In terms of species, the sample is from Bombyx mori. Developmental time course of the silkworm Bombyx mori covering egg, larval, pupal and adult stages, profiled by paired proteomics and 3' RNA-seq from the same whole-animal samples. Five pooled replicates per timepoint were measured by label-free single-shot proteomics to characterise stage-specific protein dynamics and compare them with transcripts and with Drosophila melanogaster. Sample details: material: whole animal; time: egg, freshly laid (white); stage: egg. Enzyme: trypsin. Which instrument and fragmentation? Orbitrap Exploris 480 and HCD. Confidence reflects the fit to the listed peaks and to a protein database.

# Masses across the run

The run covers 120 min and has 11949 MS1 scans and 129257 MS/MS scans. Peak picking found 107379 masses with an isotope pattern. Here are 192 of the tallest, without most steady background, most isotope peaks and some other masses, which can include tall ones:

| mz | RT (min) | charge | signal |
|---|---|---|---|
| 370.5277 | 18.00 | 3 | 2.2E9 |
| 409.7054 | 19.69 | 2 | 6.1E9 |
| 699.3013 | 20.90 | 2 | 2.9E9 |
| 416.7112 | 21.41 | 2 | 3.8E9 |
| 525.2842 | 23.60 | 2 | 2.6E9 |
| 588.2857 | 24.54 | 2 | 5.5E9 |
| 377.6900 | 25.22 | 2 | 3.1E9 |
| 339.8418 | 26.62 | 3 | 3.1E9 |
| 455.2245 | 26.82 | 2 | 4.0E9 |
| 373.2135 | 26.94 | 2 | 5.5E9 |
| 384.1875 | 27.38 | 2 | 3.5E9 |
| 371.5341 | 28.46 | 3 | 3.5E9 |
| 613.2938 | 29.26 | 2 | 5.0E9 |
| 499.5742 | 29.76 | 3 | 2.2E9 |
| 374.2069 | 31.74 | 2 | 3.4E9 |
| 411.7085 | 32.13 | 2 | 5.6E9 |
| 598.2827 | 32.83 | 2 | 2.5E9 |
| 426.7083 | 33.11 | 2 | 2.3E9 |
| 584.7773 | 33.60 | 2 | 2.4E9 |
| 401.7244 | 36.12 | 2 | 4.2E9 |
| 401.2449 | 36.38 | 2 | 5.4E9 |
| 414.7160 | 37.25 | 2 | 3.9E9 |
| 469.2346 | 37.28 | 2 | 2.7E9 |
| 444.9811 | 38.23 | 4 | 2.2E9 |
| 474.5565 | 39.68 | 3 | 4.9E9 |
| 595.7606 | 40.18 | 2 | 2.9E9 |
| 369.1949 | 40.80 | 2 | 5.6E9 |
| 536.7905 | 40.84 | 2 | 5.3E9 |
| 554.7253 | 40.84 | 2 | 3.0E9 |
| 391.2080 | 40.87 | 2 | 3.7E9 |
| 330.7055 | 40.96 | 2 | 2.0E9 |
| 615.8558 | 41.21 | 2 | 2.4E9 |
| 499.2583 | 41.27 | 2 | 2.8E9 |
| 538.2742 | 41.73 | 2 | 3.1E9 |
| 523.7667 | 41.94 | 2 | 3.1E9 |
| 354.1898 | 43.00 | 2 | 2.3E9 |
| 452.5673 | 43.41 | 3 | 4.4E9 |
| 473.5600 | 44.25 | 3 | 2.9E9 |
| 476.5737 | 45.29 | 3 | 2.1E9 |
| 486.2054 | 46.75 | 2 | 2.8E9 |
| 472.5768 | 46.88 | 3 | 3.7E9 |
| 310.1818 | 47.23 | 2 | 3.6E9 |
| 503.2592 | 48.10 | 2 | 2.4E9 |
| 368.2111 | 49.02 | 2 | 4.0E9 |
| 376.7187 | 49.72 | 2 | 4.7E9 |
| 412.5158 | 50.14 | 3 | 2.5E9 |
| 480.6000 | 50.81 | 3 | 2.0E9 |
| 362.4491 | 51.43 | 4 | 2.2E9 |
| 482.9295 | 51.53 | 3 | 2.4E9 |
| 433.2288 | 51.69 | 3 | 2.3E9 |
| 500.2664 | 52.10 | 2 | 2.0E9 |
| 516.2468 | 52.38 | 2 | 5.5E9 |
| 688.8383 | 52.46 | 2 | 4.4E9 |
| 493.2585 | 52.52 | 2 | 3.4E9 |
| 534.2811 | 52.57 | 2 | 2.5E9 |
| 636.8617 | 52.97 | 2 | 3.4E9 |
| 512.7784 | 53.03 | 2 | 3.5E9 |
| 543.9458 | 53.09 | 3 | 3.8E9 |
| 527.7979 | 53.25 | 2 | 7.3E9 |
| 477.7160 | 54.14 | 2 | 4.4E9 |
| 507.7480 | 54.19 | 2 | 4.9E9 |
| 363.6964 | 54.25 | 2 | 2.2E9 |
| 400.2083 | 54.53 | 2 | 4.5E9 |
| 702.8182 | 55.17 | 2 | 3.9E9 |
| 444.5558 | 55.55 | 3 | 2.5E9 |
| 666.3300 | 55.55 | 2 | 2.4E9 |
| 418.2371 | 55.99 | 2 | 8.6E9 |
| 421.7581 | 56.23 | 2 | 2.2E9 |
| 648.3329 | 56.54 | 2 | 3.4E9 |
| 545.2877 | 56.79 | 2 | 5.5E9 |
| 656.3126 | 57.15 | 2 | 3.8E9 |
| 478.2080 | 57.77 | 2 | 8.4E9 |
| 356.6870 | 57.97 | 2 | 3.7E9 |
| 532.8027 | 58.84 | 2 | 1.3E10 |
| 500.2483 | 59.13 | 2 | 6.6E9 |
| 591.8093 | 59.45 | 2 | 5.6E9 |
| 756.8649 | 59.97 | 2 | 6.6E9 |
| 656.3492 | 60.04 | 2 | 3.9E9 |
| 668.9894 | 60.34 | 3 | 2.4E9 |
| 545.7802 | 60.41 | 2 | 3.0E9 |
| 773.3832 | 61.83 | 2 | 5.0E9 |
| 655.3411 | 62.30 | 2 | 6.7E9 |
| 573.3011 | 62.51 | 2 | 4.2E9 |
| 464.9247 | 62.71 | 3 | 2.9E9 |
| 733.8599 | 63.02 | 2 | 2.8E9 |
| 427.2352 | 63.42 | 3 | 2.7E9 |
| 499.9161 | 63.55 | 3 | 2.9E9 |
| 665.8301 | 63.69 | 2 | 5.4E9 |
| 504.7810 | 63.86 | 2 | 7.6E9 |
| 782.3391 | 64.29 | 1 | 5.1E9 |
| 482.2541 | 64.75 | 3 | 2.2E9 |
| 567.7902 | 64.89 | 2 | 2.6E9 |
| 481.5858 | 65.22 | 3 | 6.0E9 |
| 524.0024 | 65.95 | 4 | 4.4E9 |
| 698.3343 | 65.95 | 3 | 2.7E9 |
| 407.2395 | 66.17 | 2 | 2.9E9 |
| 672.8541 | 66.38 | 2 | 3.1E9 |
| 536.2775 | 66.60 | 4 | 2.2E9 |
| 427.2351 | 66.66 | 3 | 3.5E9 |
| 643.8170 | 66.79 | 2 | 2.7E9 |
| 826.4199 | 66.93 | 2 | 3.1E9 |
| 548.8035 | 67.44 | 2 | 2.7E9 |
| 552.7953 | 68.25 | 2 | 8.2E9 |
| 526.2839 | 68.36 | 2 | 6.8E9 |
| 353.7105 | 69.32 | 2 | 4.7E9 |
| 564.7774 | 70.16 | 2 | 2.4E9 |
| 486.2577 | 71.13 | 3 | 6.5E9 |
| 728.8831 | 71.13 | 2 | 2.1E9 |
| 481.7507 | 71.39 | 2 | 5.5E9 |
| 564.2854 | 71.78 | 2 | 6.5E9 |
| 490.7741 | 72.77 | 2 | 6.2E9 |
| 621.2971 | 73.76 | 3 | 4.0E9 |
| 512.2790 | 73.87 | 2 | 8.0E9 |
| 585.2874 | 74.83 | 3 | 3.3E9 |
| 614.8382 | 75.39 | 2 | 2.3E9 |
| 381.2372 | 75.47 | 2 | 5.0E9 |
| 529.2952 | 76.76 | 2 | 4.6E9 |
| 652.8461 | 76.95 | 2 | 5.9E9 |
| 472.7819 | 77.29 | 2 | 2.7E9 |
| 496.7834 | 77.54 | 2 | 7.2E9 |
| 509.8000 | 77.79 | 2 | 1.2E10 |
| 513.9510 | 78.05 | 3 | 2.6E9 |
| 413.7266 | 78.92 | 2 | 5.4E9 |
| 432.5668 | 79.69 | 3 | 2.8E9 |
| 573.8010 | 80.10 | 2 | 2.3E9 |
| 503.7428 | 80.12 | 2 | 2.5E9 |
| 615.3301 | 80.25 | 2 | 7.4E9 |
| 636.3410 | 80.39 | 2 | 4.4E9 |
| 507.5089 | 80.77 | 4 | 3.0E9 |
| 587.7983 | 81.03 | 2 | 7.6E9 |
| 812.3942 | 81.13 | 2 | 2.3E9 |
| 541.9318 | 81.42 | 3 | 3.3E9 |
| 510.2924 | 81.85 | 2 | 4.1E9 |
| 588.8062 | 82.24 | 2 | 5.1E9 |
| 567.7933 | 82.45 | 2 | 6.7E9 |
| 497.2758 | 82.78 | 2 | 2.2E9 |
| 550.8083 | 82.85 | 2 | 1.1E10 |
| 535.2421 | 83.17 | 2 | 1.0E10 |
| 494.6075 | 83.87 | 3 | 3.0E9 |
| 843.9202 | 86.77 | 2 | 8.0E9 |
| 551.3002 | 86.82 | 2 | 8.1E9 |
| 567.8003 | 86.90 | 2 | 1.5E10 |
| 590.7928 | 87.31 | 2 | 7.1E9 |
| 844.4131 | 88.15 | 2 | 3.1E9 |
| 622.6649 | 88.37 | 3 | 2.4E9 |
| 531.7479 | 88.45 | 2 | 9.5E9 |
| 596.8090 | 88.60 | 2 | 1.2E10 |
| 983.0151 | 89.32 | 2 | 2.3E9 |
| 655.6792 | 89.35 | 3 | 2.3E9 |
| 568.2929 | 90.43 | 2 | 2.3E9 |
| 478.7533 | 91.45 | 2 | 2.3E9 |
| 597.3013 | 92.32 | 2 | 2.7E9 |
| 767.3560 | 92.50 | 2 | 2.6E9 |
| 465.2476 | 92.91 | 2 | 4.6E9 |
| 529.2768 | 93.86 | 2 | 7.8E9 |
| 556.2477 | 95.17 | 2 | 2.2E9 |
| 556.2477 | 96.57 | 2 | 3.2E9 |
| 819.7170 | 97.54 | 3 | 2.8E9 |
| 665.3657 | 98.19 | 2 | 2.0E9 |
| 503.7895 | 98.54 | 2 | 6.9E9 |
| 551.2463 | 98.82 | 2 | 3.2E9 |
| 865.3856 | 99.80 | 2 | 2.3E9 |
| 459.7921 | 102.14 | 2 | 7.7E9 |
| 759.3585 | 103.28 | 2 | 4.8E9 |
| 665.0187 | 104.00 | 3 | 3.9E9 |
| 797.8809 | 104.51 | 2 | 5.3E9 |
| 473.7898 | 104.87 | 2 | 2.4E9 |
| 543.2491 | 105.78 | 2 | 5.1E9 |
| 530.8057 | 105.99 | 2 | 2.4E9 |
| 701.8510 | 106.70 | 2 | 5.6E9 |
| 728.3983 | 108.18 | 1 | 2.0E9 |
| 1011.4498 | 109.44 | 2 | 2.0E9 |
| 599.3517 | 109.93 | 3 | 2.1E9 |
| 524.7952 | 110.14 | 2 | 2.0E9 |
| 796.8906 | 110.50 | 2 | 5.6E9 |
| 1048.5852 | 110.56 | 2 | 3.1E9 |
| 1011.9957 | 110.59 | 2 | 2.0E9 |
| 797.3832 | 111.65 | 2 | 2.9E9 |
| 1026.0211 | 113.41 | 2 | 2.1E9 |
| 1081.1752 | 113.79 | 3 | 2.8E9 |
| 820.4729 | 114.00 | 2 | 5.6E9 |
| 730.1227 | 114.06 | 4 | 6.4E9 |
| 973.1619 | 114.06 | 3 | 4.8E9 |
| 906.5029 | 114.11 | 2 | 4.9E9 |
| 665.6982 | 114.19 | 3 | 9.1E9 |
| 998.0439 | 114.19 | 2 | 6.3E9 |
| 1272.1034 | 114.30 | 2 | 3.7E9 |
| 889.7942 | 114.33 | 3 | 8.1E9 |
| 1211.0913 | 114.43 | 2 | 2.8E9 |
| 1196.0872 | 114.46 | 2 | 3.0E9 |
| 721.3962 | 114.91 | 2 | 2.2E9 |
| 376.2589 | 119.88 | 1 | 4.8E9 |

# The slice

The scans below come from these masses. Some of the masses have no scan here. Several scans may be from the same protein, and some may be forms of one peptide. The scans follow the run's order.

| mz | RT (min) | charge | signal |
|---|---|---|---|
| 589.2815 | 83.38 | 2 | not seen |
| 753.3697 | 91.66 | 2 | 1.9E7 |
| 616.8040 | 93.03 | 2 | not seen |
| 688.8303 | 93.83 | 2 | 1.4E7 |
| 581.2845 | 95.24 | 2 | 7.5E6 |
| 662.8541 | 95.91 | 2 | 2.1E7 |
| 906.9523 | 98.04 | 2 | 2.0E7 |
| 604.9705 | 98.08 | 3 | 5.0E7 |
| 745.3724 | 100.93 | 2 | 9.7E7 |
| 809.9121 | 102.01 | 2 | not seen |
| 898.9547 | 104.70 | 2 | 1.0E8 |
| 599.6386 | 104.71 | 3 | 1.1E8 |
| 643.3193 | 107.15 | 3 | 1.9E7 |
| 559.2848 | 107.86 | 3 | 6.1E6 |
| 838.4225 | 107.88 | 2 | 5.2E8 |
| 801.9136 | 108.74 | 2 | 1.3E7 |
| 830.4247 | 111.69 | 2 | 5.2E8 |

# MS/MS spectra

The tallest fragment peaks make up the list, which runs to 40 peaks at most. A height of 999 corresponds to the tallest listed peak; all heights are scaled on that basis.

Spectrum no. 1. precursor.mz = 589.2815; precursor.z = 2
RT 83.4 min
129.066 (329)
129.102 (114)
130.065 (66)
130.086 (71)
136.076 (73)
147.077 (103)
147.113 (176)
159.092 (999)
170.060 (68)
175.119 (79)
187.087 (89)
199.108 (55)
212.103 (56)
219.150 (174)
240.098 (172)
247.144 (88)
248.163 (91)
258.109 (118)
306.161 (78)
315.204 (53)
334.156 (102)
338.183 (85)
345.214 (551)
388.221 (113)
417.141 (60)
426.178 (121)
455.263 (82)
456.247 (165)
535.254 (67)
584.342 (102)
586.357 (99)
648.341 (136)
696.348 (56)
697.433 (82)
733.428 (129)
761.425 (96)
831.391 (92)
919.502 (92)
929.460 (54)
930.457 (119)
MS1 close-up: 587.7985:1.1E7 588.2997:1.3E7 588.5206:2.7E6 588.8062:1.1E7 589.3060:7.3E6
Proposed peptide: DDWLLM(ox)GPSK [99%]
Identified fragments: 159.092 = imm W, 147.113 = y1, 648.341 = y6, 129.102 = y1-H2O, 388.221 = y4, 584.342 = y6-CH4SO, 761.425 = y7, 130.086 = y1-NH3, 535.254 = y5, 417.141 = b3

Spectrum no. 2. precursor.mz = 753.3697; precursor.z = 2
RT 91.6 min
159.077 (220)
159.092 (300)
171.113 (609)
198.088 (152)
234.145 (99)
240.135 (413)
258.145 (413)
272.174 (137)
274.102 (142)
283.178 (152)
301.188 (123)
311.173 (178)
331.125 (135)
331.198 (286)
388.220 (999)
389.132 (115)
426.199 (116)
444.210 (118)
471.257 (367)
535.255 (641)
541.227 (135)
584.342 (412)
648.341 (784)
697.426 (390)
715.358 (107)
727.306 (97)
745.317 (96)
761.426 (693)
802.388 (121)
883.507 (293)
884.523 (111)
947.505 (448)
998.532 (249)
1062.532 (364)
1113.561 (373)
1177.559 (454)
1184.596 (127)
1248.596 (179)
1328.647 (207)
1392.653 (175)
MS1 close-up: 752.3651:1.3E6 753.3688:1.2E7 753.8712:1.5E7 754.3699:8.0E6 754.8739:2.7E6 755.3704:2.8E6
Compared with scan 1, the neutral mass is about 328.18 Da heavier. Recurring here: that scan's y4, y5, y6 and y7. Moved by the same mass: scan 1's b3 to 745.317 (b7 here).
Proposed peptide: LGSADDWLLM(ox)GPSK [99%]
Identified fragments: 388.220 = y4, 648.341 = y6, 761.426 = y7, 535.255 = y5, 171.113 = b2, 1177.559 = y10, 947.505 = y8, 240.135 = b3-H2O, 258.145 = b3, 584.342 = y6-CH4SO, 697.426 = y7-CH4SO, 1113.561 = y10-CH4SO, 471.257 = y5-CH4SO, 1062.532 = y9, 159.092 = imm W, 883.507 = y8-CH4SO, 331.198 = y3, 998.532 = y9-CH4SO, 159.077 = internal-SA, 1328.647 = y13-CH4SO, 1248.596 = y11, 311.173 = b4-H2O, 1392.653 = y13, 274.102 = internal-SAD, 541.227 = b6-H2O, 331.125 = internal-GSAD, 1184.596 = y11-CH4SO, 444.210 = b5, 426.199 = b5-H2O, 389.132 = internal-SADD, 234.145 = y2, 727.306 = b7-H2O, 745.317 = b7

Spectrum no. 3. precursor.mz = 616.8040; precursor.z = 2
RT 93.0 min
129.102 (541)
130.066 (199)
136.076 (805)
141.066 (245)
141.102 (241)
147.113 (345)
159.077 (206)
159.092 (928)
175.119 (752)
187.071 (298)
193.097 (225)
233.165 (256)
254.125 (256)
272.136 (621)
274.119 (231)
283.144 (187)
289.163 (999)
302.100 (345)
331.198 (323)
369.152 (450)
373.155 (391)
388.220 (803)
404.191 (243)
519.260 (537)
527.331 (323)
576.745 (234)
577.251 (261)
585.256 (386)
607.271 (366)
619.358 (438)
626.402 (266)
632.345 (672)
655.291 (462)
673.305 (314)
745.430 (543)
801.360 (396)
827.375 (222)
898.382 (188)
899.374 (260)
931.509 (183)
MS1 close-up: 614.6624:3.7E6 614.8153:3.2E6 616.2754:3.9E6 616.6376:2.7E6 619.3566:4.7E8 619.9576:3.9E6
Proposed peptide: ADDWLLMGPSK [99%]
Identified fragments: 159.092 = imm W, 388.220 = y4, 632.345 = y6, 745.430 = y7, 129.102 = y1-H2O, 519.260 = y5, 373.155 = internal-MGPS, 302.100 = b3, 147.113 = y1, 331.198 = y3, 187.071 = b2, 827.375 = b7-H2O, 159.077 = a2, 931.509 = y8

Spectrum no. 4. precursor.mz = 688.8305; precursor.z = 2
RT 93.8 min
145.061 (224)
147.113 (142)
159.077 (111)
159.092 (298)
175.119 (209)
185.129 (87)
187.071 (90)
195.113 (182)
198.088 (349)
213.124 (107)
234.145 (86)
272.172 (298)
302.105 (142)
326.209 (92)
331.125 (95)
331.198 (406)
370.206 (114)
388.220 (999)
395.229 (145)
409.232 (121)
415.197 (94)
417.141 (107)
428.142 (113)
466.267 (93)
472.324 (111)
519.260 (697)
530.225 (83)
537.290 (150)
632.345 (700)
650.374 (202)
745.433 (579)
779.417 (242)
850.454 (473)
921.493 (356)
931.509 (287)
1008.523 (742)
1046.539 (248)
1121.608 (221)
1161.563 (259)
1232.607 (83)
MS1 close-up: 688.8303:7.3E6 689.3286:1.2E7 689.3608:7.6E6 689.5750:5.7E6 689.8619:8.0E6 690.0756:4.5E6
Relative to scan 3, the neutral mass is about 144.05 Da heavier. The peaks in common include that scan's y1, y3, y4, y5, y6, y7 and y8. Shifted by that mass: that scan's b2 to 331.125 (b4 here).
Proposed peptide: GSADDWLLMGPSK [99%]
Identified fragments: 388.220 = y4, 632.345 = y6, 519.260 = y5, 745.433 = y7, 331.198 = y3, 198.088 = b3-H2O, 159.092 = imm W, 931.509 = y8, 1161.563 = y10, 1046.539 = y9, 145.061 = b2, 147.113 = y1, 370.206 = y4-H2O, 428.142 = b5-H2O, 159.077 = internal-SA, 417.141 = internal-DDW, 331.125 = b4, 415.197 = internal-DWL, 187.071 = internal-AD, 234.145 = y2, 530.225 = internal-DDWL, 1232.607 = y11

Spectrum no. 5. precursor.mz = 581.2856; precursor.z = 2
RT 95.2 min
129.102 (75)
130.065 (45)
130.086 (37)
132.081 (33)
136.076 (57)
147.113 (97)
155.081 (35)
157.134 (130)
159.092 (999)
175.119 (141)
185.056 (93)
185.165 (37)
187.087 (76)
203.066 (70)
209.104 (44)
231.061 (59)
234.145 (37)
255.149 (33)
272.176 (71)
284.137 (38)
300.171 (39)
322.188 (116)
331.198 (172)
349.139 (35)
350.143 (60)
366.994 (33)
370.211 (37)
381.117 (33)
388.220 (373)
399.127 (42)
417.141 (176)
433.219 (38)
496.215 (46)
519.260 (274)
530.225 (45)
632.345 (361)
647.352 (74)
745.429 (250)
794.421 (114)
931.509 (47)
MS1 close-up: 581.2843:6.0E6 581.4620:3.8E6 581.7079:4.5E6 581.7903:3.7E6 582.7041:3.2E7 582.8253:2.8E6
Against scan 1, this peptide measures about 15.99 Da lighter. Recurring here: scan 1's b3, y1 and y4. Moved by the same mass: that scan's y5 to 519.260, y6 to 632.345, y7 to 745.429.
Proposed peptide: DDWLLMGPSK [99%]
Identified fragments: 159.092 = imm W, 388.220 = y4, 632.345 = y6, 519.260 = y5, 745.429 = y7, 417.141 = b3, 331.198 = y3, 147.113 = y1, 129.102 = y1-H2O, 272.176 = internal-WL-CO, 203.066 = a2, 231.061 = b2, 931.509 = y8, 530.225 = b4, 399.127 = b3-H2O, 300.171 = internal-WL, 130.086 = y1-NH3, 234.145 = y2, 370.211 = y4-H2O, 155.081 = internal-GP

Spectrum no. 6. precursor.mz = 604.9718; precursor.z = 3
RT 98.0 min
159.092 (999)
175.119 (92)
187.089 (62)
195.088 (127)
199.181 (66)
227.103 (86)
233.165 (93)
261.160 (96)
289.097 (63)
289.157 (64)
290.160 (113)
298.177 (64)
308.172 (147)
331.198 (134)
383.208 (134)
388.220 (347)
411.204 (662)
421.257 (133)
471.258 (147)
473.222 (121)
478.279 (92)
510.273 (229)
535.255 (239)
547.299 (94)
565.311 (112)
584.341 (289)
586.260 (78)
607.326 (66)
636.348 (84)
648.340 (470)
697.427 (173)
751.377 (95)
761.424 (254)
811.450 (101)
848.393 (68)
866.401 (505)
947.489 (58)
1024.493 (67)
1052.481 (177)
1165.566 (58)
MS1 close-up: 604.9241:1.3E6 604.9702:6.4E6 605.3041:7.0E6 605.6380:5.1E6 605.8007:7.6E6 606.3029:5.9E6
Compared with scan 2, the neutral mass is about 307.17 Da heavier. The peaks in common include that scan's y3, y4, y5, y6 and y7. Moved by the same mass: that scan's b2 to 478.279 (b5 here), b3 to 565.311 (b6 here), b5 to 751.377 (b8 here), b7 to 1052.481 (b10 here).
Proposed peptide: HGLLGSADDWLLM(ox)GPSK [99%]
Identified fragments: 159.092 = imm W, 866.401 = b9, 648.340 = y6, 388.220 = y4, 584.341 = y6-CH4SO, 761.424 = y7, 535.255 = y5, 1052.481 = b10, 697.427 = y7-CH4SO, 471.258 = y5-CH4SO, 308.172 = b3, 331.198 = y3, 421.257 = b4, 195.088 = b2, 290.160 = b3-H2O, 565.311 = b6, 751.377 = b8, 547.299 = b6-H2O, 478.279 = b5, 636.348 = b7, 848.393 = b9-H2O, 1024.493 = a10, 1165.566 = b11

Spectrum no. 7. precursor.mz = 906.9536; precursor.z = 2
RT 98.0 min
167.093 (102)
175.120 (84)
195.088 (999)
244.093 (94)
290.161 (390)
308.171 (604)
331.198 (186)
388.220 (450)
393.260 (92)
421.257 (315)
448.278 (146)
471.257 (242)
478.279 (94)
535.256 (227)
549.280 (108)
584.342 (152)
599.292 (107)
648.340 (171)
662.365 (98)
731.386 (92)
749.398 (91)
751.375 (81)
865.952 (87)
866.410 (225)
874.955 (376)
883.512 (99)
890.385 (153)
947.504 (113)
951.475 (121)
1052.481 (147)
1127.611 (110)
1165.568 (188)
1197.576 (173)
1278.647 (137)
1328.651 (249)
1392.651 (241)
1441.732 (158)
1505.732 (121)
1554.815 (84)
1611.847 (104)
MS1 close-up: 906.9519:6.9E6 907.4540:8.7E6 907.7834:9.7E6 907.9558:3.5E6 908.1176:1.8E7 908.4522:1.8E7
Same neutral mass as scan 6, at another charge and at about the same time. Shared peaks include scan 6's b8, b9, b10, b11, y3, y4, y5 and y6.
Proposed peptide: HGLLGSADDWLLM(ox)GPSK [99%]
Identified fragments: 195.088 = b2, 308.171 = b3, 388.220 = y4, 290.161 = b3-H2O, 874.955 = prec-CH4SO^2+, 421.257 = b4, 1328.651 = y13-CH4SO, 471.257 = y5-CH4SO, 1392.651 = y13, 535.256 = y5, 866.410 = b9, 1165.568 = b11, 331.198 = y3, 648.340 = y6, 1441.732 = y14-CH4SO, 584.342 = y6-CH4SO, 1052.481 = b10, 1278.647 = b12, 1505.732 = y14, 947.504 = y8, 1611.847 = y16-CH4SO, 167.093 = a2, 883.512 = y8-CH4SO, 478.279 = b5, 393.260 = a4, 1554.815 = y15-CH4SO, 751.375 = b8

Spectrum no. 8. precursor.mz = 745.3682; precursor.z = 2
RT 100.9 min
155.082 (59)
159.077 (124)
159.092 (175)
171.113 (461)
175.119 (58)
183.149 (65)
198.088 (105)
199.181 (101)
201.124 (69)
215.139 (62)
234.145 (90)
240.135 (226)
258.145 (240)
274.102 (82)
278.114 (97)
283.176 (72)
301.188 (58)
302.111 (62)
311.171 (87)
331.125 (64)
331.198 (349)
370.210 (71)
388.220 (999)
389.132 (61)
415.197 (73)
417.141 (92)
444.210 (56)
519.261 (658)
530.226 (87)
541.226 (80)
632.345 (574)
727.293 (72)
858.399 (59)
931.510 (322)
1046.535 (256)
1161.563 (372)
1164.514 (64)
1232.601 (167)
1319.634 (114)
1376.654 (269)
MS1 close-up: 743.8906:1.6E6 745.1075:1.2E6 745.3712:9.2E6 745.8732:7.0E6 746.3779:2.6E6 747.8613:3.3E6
Compared with scan 2, this peptide measures about 16.00 Da lighter. The peaks in common include scan 2's b2, b3, b5, y2, y3 and y4. Shifted by that mass: that scan's y5 to 519.261, y6 to 632.345, y8 to 931.510, y9 to 1046.535, y10 to 1161.563.
Proposed peptide: LGSADDWLLMGPSK [99%]
Identified fragments: 388.220 = y4, 519.261 = y5, 632.345 = y6, 171.113 = b2, 1161.563 = y10, 331.198 = y3, 931.510 = y8, 1376.654 = y13, 1046.535 = y9, 258.145 = b3, 240.135 = b3-H2O, 159.092 = imm W, 1232.601 = y11, 159.077 = internal-SA, 1319.634 = y12, 417.141 = internal-DDW, 234.145 = y2, 530.226 = internal-DDWL, 311.171 = b4-H2O, 274.102 = internal-SAD, 541.226 = b6-H2O, 415.197 = internal-DWL, 370.210 = y4-H2O, 331.125 = internal-GSAD, 389.132 = internal-SADD, 155.082 = internal-GP, 858.399 = b8, 444.210 = b5

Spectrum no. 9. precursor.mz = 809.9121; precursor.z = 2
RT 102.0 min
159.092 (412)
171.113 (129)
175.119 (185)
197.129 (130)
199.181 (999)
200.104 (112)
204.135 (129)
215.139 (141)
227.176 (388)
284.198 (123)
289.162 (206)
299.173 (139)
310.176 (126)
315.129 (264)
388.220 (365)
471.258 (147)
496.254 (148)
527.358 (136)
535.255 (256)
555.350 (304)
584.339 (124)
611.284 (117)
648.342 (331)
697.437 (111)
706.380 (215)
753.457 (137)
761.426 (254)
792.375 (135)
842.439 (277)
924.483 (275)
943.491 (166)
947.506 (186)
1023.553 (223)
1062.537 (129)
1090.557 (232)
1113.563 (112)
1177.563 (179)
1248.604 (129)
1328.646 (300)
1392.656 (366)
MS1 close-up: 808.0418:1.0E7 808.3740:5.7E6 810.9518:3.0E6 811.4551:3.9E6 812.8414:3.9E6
Relative to scan 2, the neutral mass is about 113.08 Da heavier. The peaks in common include that scan's y5, y6, y7, y8, y9, y10, y11 and y13. Shifted by that mass: that scan's b2 to 284.198 (b3 here).
Proposed peptide: LLGSADDWLLM(ox)GPSK [99%]
Identified fragments: 199.181 = a2, 159.092 = imm W, 227.176 = b2, 1392.656 = y13, 388.220 = y4, 648.342 = y6, 1328.646 = y13-CH4SO, 535.255 = y5, 761.426 = y7, 947.506 = y8, 1177.563 = y10, 471.258 = y5-CH4SO, 1062.537 = y9, 171.113 = internal-LG, 1248.604 = y11, 584.339 = y6-CH4SO, 284.198 = b3, 1113.563 = y10-CH4SO

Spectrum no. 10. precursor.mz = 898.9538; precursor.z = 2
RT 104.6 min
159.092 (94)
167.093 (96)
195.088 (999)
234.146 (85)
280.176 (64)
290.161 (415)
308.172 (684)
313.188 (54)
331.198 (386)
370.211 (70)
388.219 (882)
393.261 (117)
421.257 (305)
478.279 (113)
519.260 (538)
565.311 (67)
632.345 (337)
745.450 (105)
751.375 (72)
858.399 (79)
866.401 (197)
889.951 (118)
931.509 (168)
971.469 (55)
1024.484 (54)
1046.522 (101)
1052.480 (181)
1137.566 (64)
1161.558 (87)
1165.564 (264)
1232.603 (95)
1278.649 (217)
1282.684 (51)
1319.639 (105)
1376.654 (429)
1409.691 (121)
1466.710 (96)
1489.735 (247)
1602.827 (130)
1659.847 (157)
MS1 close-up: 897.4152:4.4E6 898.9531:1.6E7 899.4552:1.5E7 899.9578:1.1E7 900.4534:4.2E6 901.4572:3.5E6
Relative to scan 7, this peptide measures about 16.00 Da lighter. Shared peaks include scan 7's b5, b8, b9, b10, b11, b12, y3 and y4. Moved by the same mass: that scan's y5 to 519.260, y6 to 632.345, y8 to 931.509, y13 to 1376.654, y14 to 1489.735.
Proposed peptide: HGLLGSADDWLLMGPSK [99%]
Identified fragments: 195.088 = b2, 388.219 = y4, 308.172 = b3, 519.260 = y5, 1376.654 = y13, 290.161 = b3-H2O, 331.198 = y3, 632.345 = y6, 421.257 = b4, 1165.564 = b11, 1489.735 = y14, 1278.649 = b12, 866.401 = b9, 1052.480 = b10, 931.509 = y8, 1659.847 = y16, 1602.827 = y15, 1409.691 = b13, 889.951 = prec-H2O^2+, 393.261 = a4, 478.279 = b5, 1319.639 = y12, 1466.710 = b14, 167.093 = a2, 1232.603 = y11, 159.092 = imm W, 1161.558 = y10, 234.146 = y2, 751.375 = b8, 370.211 = y4-H2O, 565.311 = b6, 280.176 = a3, 1137.566 = a11, 1024.484 = a10, 313.188 = y3-H2O

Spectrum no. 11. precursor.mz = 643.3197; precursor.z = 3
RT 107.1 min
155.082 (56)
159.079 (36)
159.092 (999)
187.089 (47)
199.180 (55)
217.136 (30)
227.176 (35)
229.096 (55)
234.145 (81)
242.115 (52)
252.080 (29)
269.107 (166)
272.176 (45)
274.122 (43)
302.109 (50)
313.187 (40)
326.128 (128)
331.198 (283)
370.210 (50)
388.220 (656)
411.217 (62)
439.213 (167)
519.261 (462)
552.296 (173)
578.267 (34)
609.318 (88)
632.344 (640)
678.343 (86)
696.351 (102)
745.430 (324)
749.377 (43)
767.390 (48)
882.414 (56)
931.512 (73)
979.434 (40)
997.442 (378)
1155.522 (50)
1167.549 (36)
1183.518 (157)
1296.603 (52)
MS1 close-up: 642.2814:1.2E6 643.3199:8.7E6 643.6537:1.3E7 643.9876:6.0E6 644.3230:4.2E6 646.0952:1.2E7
Compared with scan 10, the neutral mass is about 131.04 Da heavier. Recurring here: scan 10's y2, y3, y4, y5, y6 and y8. Moved by the same mass: that scan's b2 to 326.128 (b3 here), b3 to 439.213 (b4 here), b4 to 552.296 (b5 here), b5 to 609.318 (b6 here), b6 to 696.351 (b7 here).
Proposed peptide: MHGLLGSADDWLLMGPSK [99%]
Identified fragments: 159.092 = imm W, 388.220 = y4, 632.344 = y6, 519.261 = y5, 997.442 = b10, 745.430 = y7, 331.198 = y3, 552.296 = b5, 439.213 = b4, 269.107 = b2, 1183.518 = b11, 326.128 = b3, 696.351 = b7, 609.318 = b6, 678.343 = b7-H2O, 234.145 = y2, 931.512 = y8, 411.217 = a4, 155.082 = internal-GP, 882.414 = b9, 199.180 = internal-LL-CO, 242.115 = internal-GPS, 1296.603 = b12, 1155.522 = a11, 370.210 = y4-H2O, 767.390 = b8, 749.377 = b8-H2O, 313.187 = y3-H2O, 979.434 = b10-H2O, 159.079 = internal-SA, 227.176 = internal-LL

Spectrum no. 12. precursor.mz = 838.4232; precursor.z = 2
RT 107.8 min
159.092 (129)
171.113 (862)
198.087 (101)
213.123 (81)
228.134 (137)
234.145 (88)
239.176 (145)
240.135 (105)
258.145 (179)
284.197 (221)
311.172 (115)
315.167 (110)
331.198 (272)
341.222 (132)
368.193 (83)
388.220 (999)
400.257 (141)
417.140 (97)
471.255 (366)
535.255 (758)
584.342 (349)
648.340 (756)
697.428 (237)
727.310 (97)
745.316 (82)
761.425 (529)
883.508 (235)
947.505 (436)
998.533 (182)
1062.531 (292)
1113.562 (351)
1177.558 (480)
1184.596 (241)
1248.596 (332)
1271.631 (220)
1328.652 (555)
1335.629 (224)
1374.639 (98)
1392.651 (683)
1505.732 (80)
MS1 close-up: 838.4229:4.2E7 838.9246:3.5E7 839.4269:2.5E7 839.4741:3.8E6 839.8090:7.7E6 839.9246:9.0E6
Relative to scan 9, this peptide measures about 57.02 Da heavier. Recurring here: that scan's y5, y6, y7, y8, y9, y10, y11 and y13. Shifted by that mass: scan 9's b2 to 284.197 (b3 here), b3 to 341.222 (b4 here).
Proposed peptide: GLLGSADDWLLM(ox)GPSK [99%]
Identified fragments: 388.220 = y4, 171.113 = b2, 535.255 = y5, 648.340 = y6, 1392.651 = y13, 1328.652 = y13-CH4SO, 761.425 = y7, 1177.558 = y10, 947.505 = y8, 471.255 = y5-CH4SO, 1113.562 = y10-CH4SO, 584.342 = y6-CH4SO, 1248.596 = y11, 1062.531 = y9, 331.198 = y3, 1184.596 = y11-CH4SO, 697.428 = y7-CH4SO, 883.508 = y8-CH4SO, 1335.629 = y12, 284.197 = b3, 1271.631 = y12-CH4SO, 998.533 = y9-CH4SO, 258.145 = internal-LGS, 341.222 = b4, 159.092 = imm W, 240.135 = internal-LGS-H2O, 1374.639 = y13-H2O, 417.140 = internal-DDW, 234.145 = y2, 1505.732 = y14

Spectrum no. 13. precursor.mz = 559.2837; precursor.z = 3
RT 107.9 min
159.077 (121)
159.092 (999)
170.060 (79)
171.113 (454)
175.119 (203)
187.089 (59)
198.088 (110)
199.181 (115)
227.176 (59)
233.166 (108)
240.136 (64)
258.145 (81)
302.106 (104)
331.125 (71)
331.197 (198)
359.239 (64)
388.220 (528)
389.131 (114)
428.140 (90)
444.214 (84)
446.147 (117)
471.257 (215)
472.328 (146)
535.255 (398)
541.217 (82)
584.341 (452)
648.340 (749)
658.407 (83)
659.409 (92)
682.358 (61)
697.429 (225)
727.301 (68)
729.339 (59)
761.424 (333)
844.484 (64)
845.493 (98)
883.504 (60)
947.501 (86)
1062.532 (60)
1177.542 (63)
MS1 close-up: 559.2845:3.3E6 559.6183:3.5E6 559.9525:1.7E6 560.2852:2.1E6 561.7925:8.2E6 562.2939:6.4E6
The same neutral mass as scan 12, at another charge and at about the same time. Recurring here: scan 12's b2, y3, y4, y5, y6, y7, y8 and y9.
Proposed peptide: GLLGSADDWLLM(ox)GPSK [99%]
Identified fragments: 159.092 = imm W, 648.340 = y6, 388.220 = y4, 171.113 = b2, 584.341 = y6-CH4SO, 535.255 = y5, 761.424 = y7, 697.429 = y7-CH4SO, 471.257 = y5-CH4SO, 331.197 = y3, 159.077 = internal-SA, 199.181 = internal-LL-CO, 389.131 = internal-SADD, 947.501 = y8, 258.145 = internal-LGS, 331.125 = internal-GSAD, 240.136 = internal-LGS-H2O, 1062.532 = y9, 883.504 = y8-CH4SO, 227.176 = internal-LL, 729.339 = b8

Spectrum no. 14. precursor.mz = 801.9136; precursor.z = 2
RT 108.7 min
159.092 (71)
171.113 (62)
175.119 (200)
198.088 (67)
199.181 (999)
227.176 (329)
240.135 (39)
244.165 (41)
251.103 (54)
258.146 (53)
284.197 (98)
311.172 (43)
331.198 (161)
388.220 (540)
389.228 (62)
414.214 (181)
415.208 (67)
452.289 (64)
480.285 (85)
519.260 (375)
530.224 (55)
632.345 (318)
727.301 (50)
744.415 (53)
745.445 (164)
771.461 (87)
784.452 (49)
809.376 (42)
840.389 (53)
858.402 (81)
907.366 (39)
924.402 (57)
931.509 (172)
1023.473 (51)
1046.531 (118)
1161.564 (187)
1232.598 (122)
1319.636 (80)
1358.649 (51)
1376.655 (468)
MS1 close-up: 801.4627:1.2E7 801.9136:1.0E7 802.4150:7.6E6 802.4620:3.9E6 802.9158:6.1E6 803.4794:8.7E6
Against scan 9, the neutral mass is about 16.00 Da lighter. The peaks in common include scan 9's b2, b3 and y4. Shifted by that mass: that scan's y5 to 519.260, y6 to 632.345, y8 to 931.509, y9 to 1046.531, y10 to 1161.564.
Proposed peptide: LLGSADDWLLMGPSK [99%]
Identified fragments: 199.181 = a2, 388.220 = y4, 1376.655 = y13, 519.260 = y5, 227.176 = b2, 632.345 = y6, 1161.564 = y10, 931.509 = y8, 331.198 = y3, 1232.598 = y11, 1046.531 = y9, 284.197 = b3, 858.402 = b8, 1319.636 = y12, 159.092 = imm W, 171.113 = internal-LG, 530.224 = internal-DDWL, 258.146 = internal-LGS, 840.389 = b8-H2O, 1358.649 = y13-H2O, 240.135 = internal-LGS-H2O

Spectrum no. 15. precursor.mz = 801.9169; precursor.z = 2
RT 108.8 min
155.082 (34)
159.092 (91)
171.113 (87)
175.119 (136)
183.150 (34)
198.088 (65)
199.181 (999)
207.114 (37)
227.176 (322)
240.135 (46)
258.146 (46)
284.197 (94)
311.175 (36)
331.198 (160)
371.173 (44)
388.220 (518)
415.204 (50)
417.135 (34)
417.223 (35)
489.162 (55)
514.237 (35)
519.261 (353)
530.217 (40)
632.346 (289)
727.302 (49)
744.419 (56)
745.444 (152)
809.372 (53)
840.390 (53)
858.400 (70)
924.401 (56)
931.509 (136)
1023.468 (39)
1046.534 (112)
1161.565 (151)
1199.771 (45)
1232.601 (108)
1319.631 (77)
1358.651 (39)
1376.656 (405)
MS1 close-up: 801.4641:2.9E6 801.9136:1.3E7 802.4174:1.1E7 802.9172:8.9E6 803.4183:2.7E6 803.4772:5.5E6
The same precursor as scan 14 and at about the same time. The peaks in common include that scan's y5, y6, y8, y9, y10, y11, y12 and y13.
Proposed peptide: LLGSADDWLLMGPSK [99%]
Identified fragments: 199.181 = a2, 388.220 = y4, 1376.656 = y13, 519.261 = y5, 227.176 = b2, 632.346 = y6, 331.198 = y3, 1161.565 = y10, 931.509 = y8, 1046.534 = y9, 1232.601 = y11, 284.197 = b3, 159.092 = imm W, 171.113 = internal-LG, 1319.631 = y12, 858.400 = b8, 840.390 = b8-H2O, 240.135 = internal-LGS-H2O, 258.146 = internal-LGS, 1358.651 = y13-H2O, 155.082 = internal-GP

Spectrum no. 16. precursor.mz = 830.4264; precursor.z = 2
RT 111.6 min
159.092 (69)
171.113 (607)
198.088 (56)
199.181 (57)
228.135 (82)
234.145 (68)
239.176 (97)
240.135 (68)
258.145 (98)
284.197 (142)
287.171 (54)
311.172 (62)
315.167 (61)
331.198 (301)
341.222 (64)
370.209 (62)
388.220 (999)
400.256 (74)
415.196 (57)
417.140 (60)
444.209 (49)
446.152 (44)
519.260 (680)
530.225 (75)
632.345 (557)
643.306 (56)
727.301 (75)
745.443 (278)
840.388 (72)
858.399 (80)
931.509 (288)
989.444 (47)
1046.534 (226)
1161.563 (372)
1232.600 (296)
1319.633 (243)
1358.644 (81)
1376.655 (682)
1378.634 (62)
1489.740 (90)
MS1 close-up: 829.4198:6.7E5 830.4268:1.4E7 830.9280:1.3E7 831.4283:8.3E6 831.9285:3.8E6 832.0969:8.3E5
Compared with scan 13, the neutral mass is about 15.99 Da lighter. Shared peaks include that scan's b2, y3 and y4. Shifted by that mass: scan 13's y5 to 519.260, y6 to 632.345, y8 to 931.509, y9 to 1046.534.
Proposed peptide: GLLGSADDWLLMGPSK [99%]
Identified fragments: 388.220 = y4, 1376.655 = y13, 519.260 = y5, 171.113 = b2, 632.345 = y6, 1161.563 = y10, 331.198 = y3, 1232.600 = y11, 931.509 = y8, 1319.633 = y12, 1046.534 = y9, 284.197 = b3, 258.145 = internal-LGS, 1489.740 = y14, 1358.644 = y13-H2O, 530.225 = internal-DDWL, 159.092 = imm W, 234.145 = y2, 240.135 = internal-LGS-H2O, 341.222 = b4, 370.209 = y4-H2O, 417.140 = internal-DDW, 415.196 = internal-DWL

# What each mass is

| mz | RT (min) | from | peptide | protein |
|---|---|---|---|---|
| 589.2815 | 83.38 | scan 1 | DDWLLM(ox)GPSK | Egg-specific protein (Q17219) |
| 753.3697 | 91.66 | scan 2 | LGSADDWLLM(ox)GPSK | Egg-specific protein (Q17219) |
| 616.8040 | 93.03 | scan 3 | ADDWLLMGPSK | Egg-specific protein (Q17219) |
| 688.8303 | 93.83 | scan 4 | GSADDWLLMGPSK | Egg-specific protein (Q17219) |
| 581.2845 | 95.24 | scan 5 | DDWLLMGPSK | Egg-specific protein (Q17219) |
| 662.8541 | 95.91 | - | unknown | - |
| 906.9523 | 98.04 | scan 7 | HGLLGSADDWLLM(ox)GPSK | Egg-specific protein (Q17219) |
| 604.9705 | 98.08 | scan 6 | HGLLGSADDWLLM(ox)GPSK | Egg-specific protein (Q17219) |
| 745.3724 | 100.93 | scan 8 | LGSADDWLLMGPSK | Egg-specific protein (Q17219) |
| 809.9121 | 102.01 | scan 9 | LLGSADDWLLM(ox)GPSK | Egg-specific protein (Q17219) |
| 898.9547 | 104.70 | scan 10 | HGLLGSADDWLLMGPSK | Egg-specific protein (Q17219) |
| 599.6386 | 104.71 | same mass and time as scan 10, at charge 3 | HGLLGSADDWLLMGPSK | Egg-specific protein (Q17219) |
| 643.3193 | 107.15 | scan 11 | MHGLLGSADDWLLMGPSK | Egg-specific protein (Q17219) |
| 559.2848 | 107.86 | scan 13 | GLLGSADDWLLM(ox)GPSK | Egg-specific protein (Q17219) |
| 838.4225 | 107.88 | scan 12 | GLLGSADDWLLM(ox)GPSK | Egg-specific protein (Q17219) |
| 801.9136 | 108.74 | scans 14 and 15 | LLGSADDWLLMGPSK | Egg-specific protein (Q17219) |
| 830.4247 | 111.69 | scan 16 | GLLGSADDWLLMGPSK | Egg-specific protein (Q17219) |

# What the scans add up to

- Scans 1, 2, 3, 4, 5, 6, 7, 8, 9, 10, 11, 12, 13, 14, 15 and 16: 8 peptides of Egg-specific protein (693022, Q17219). These scans cover residues 239-256 of its 559 residues.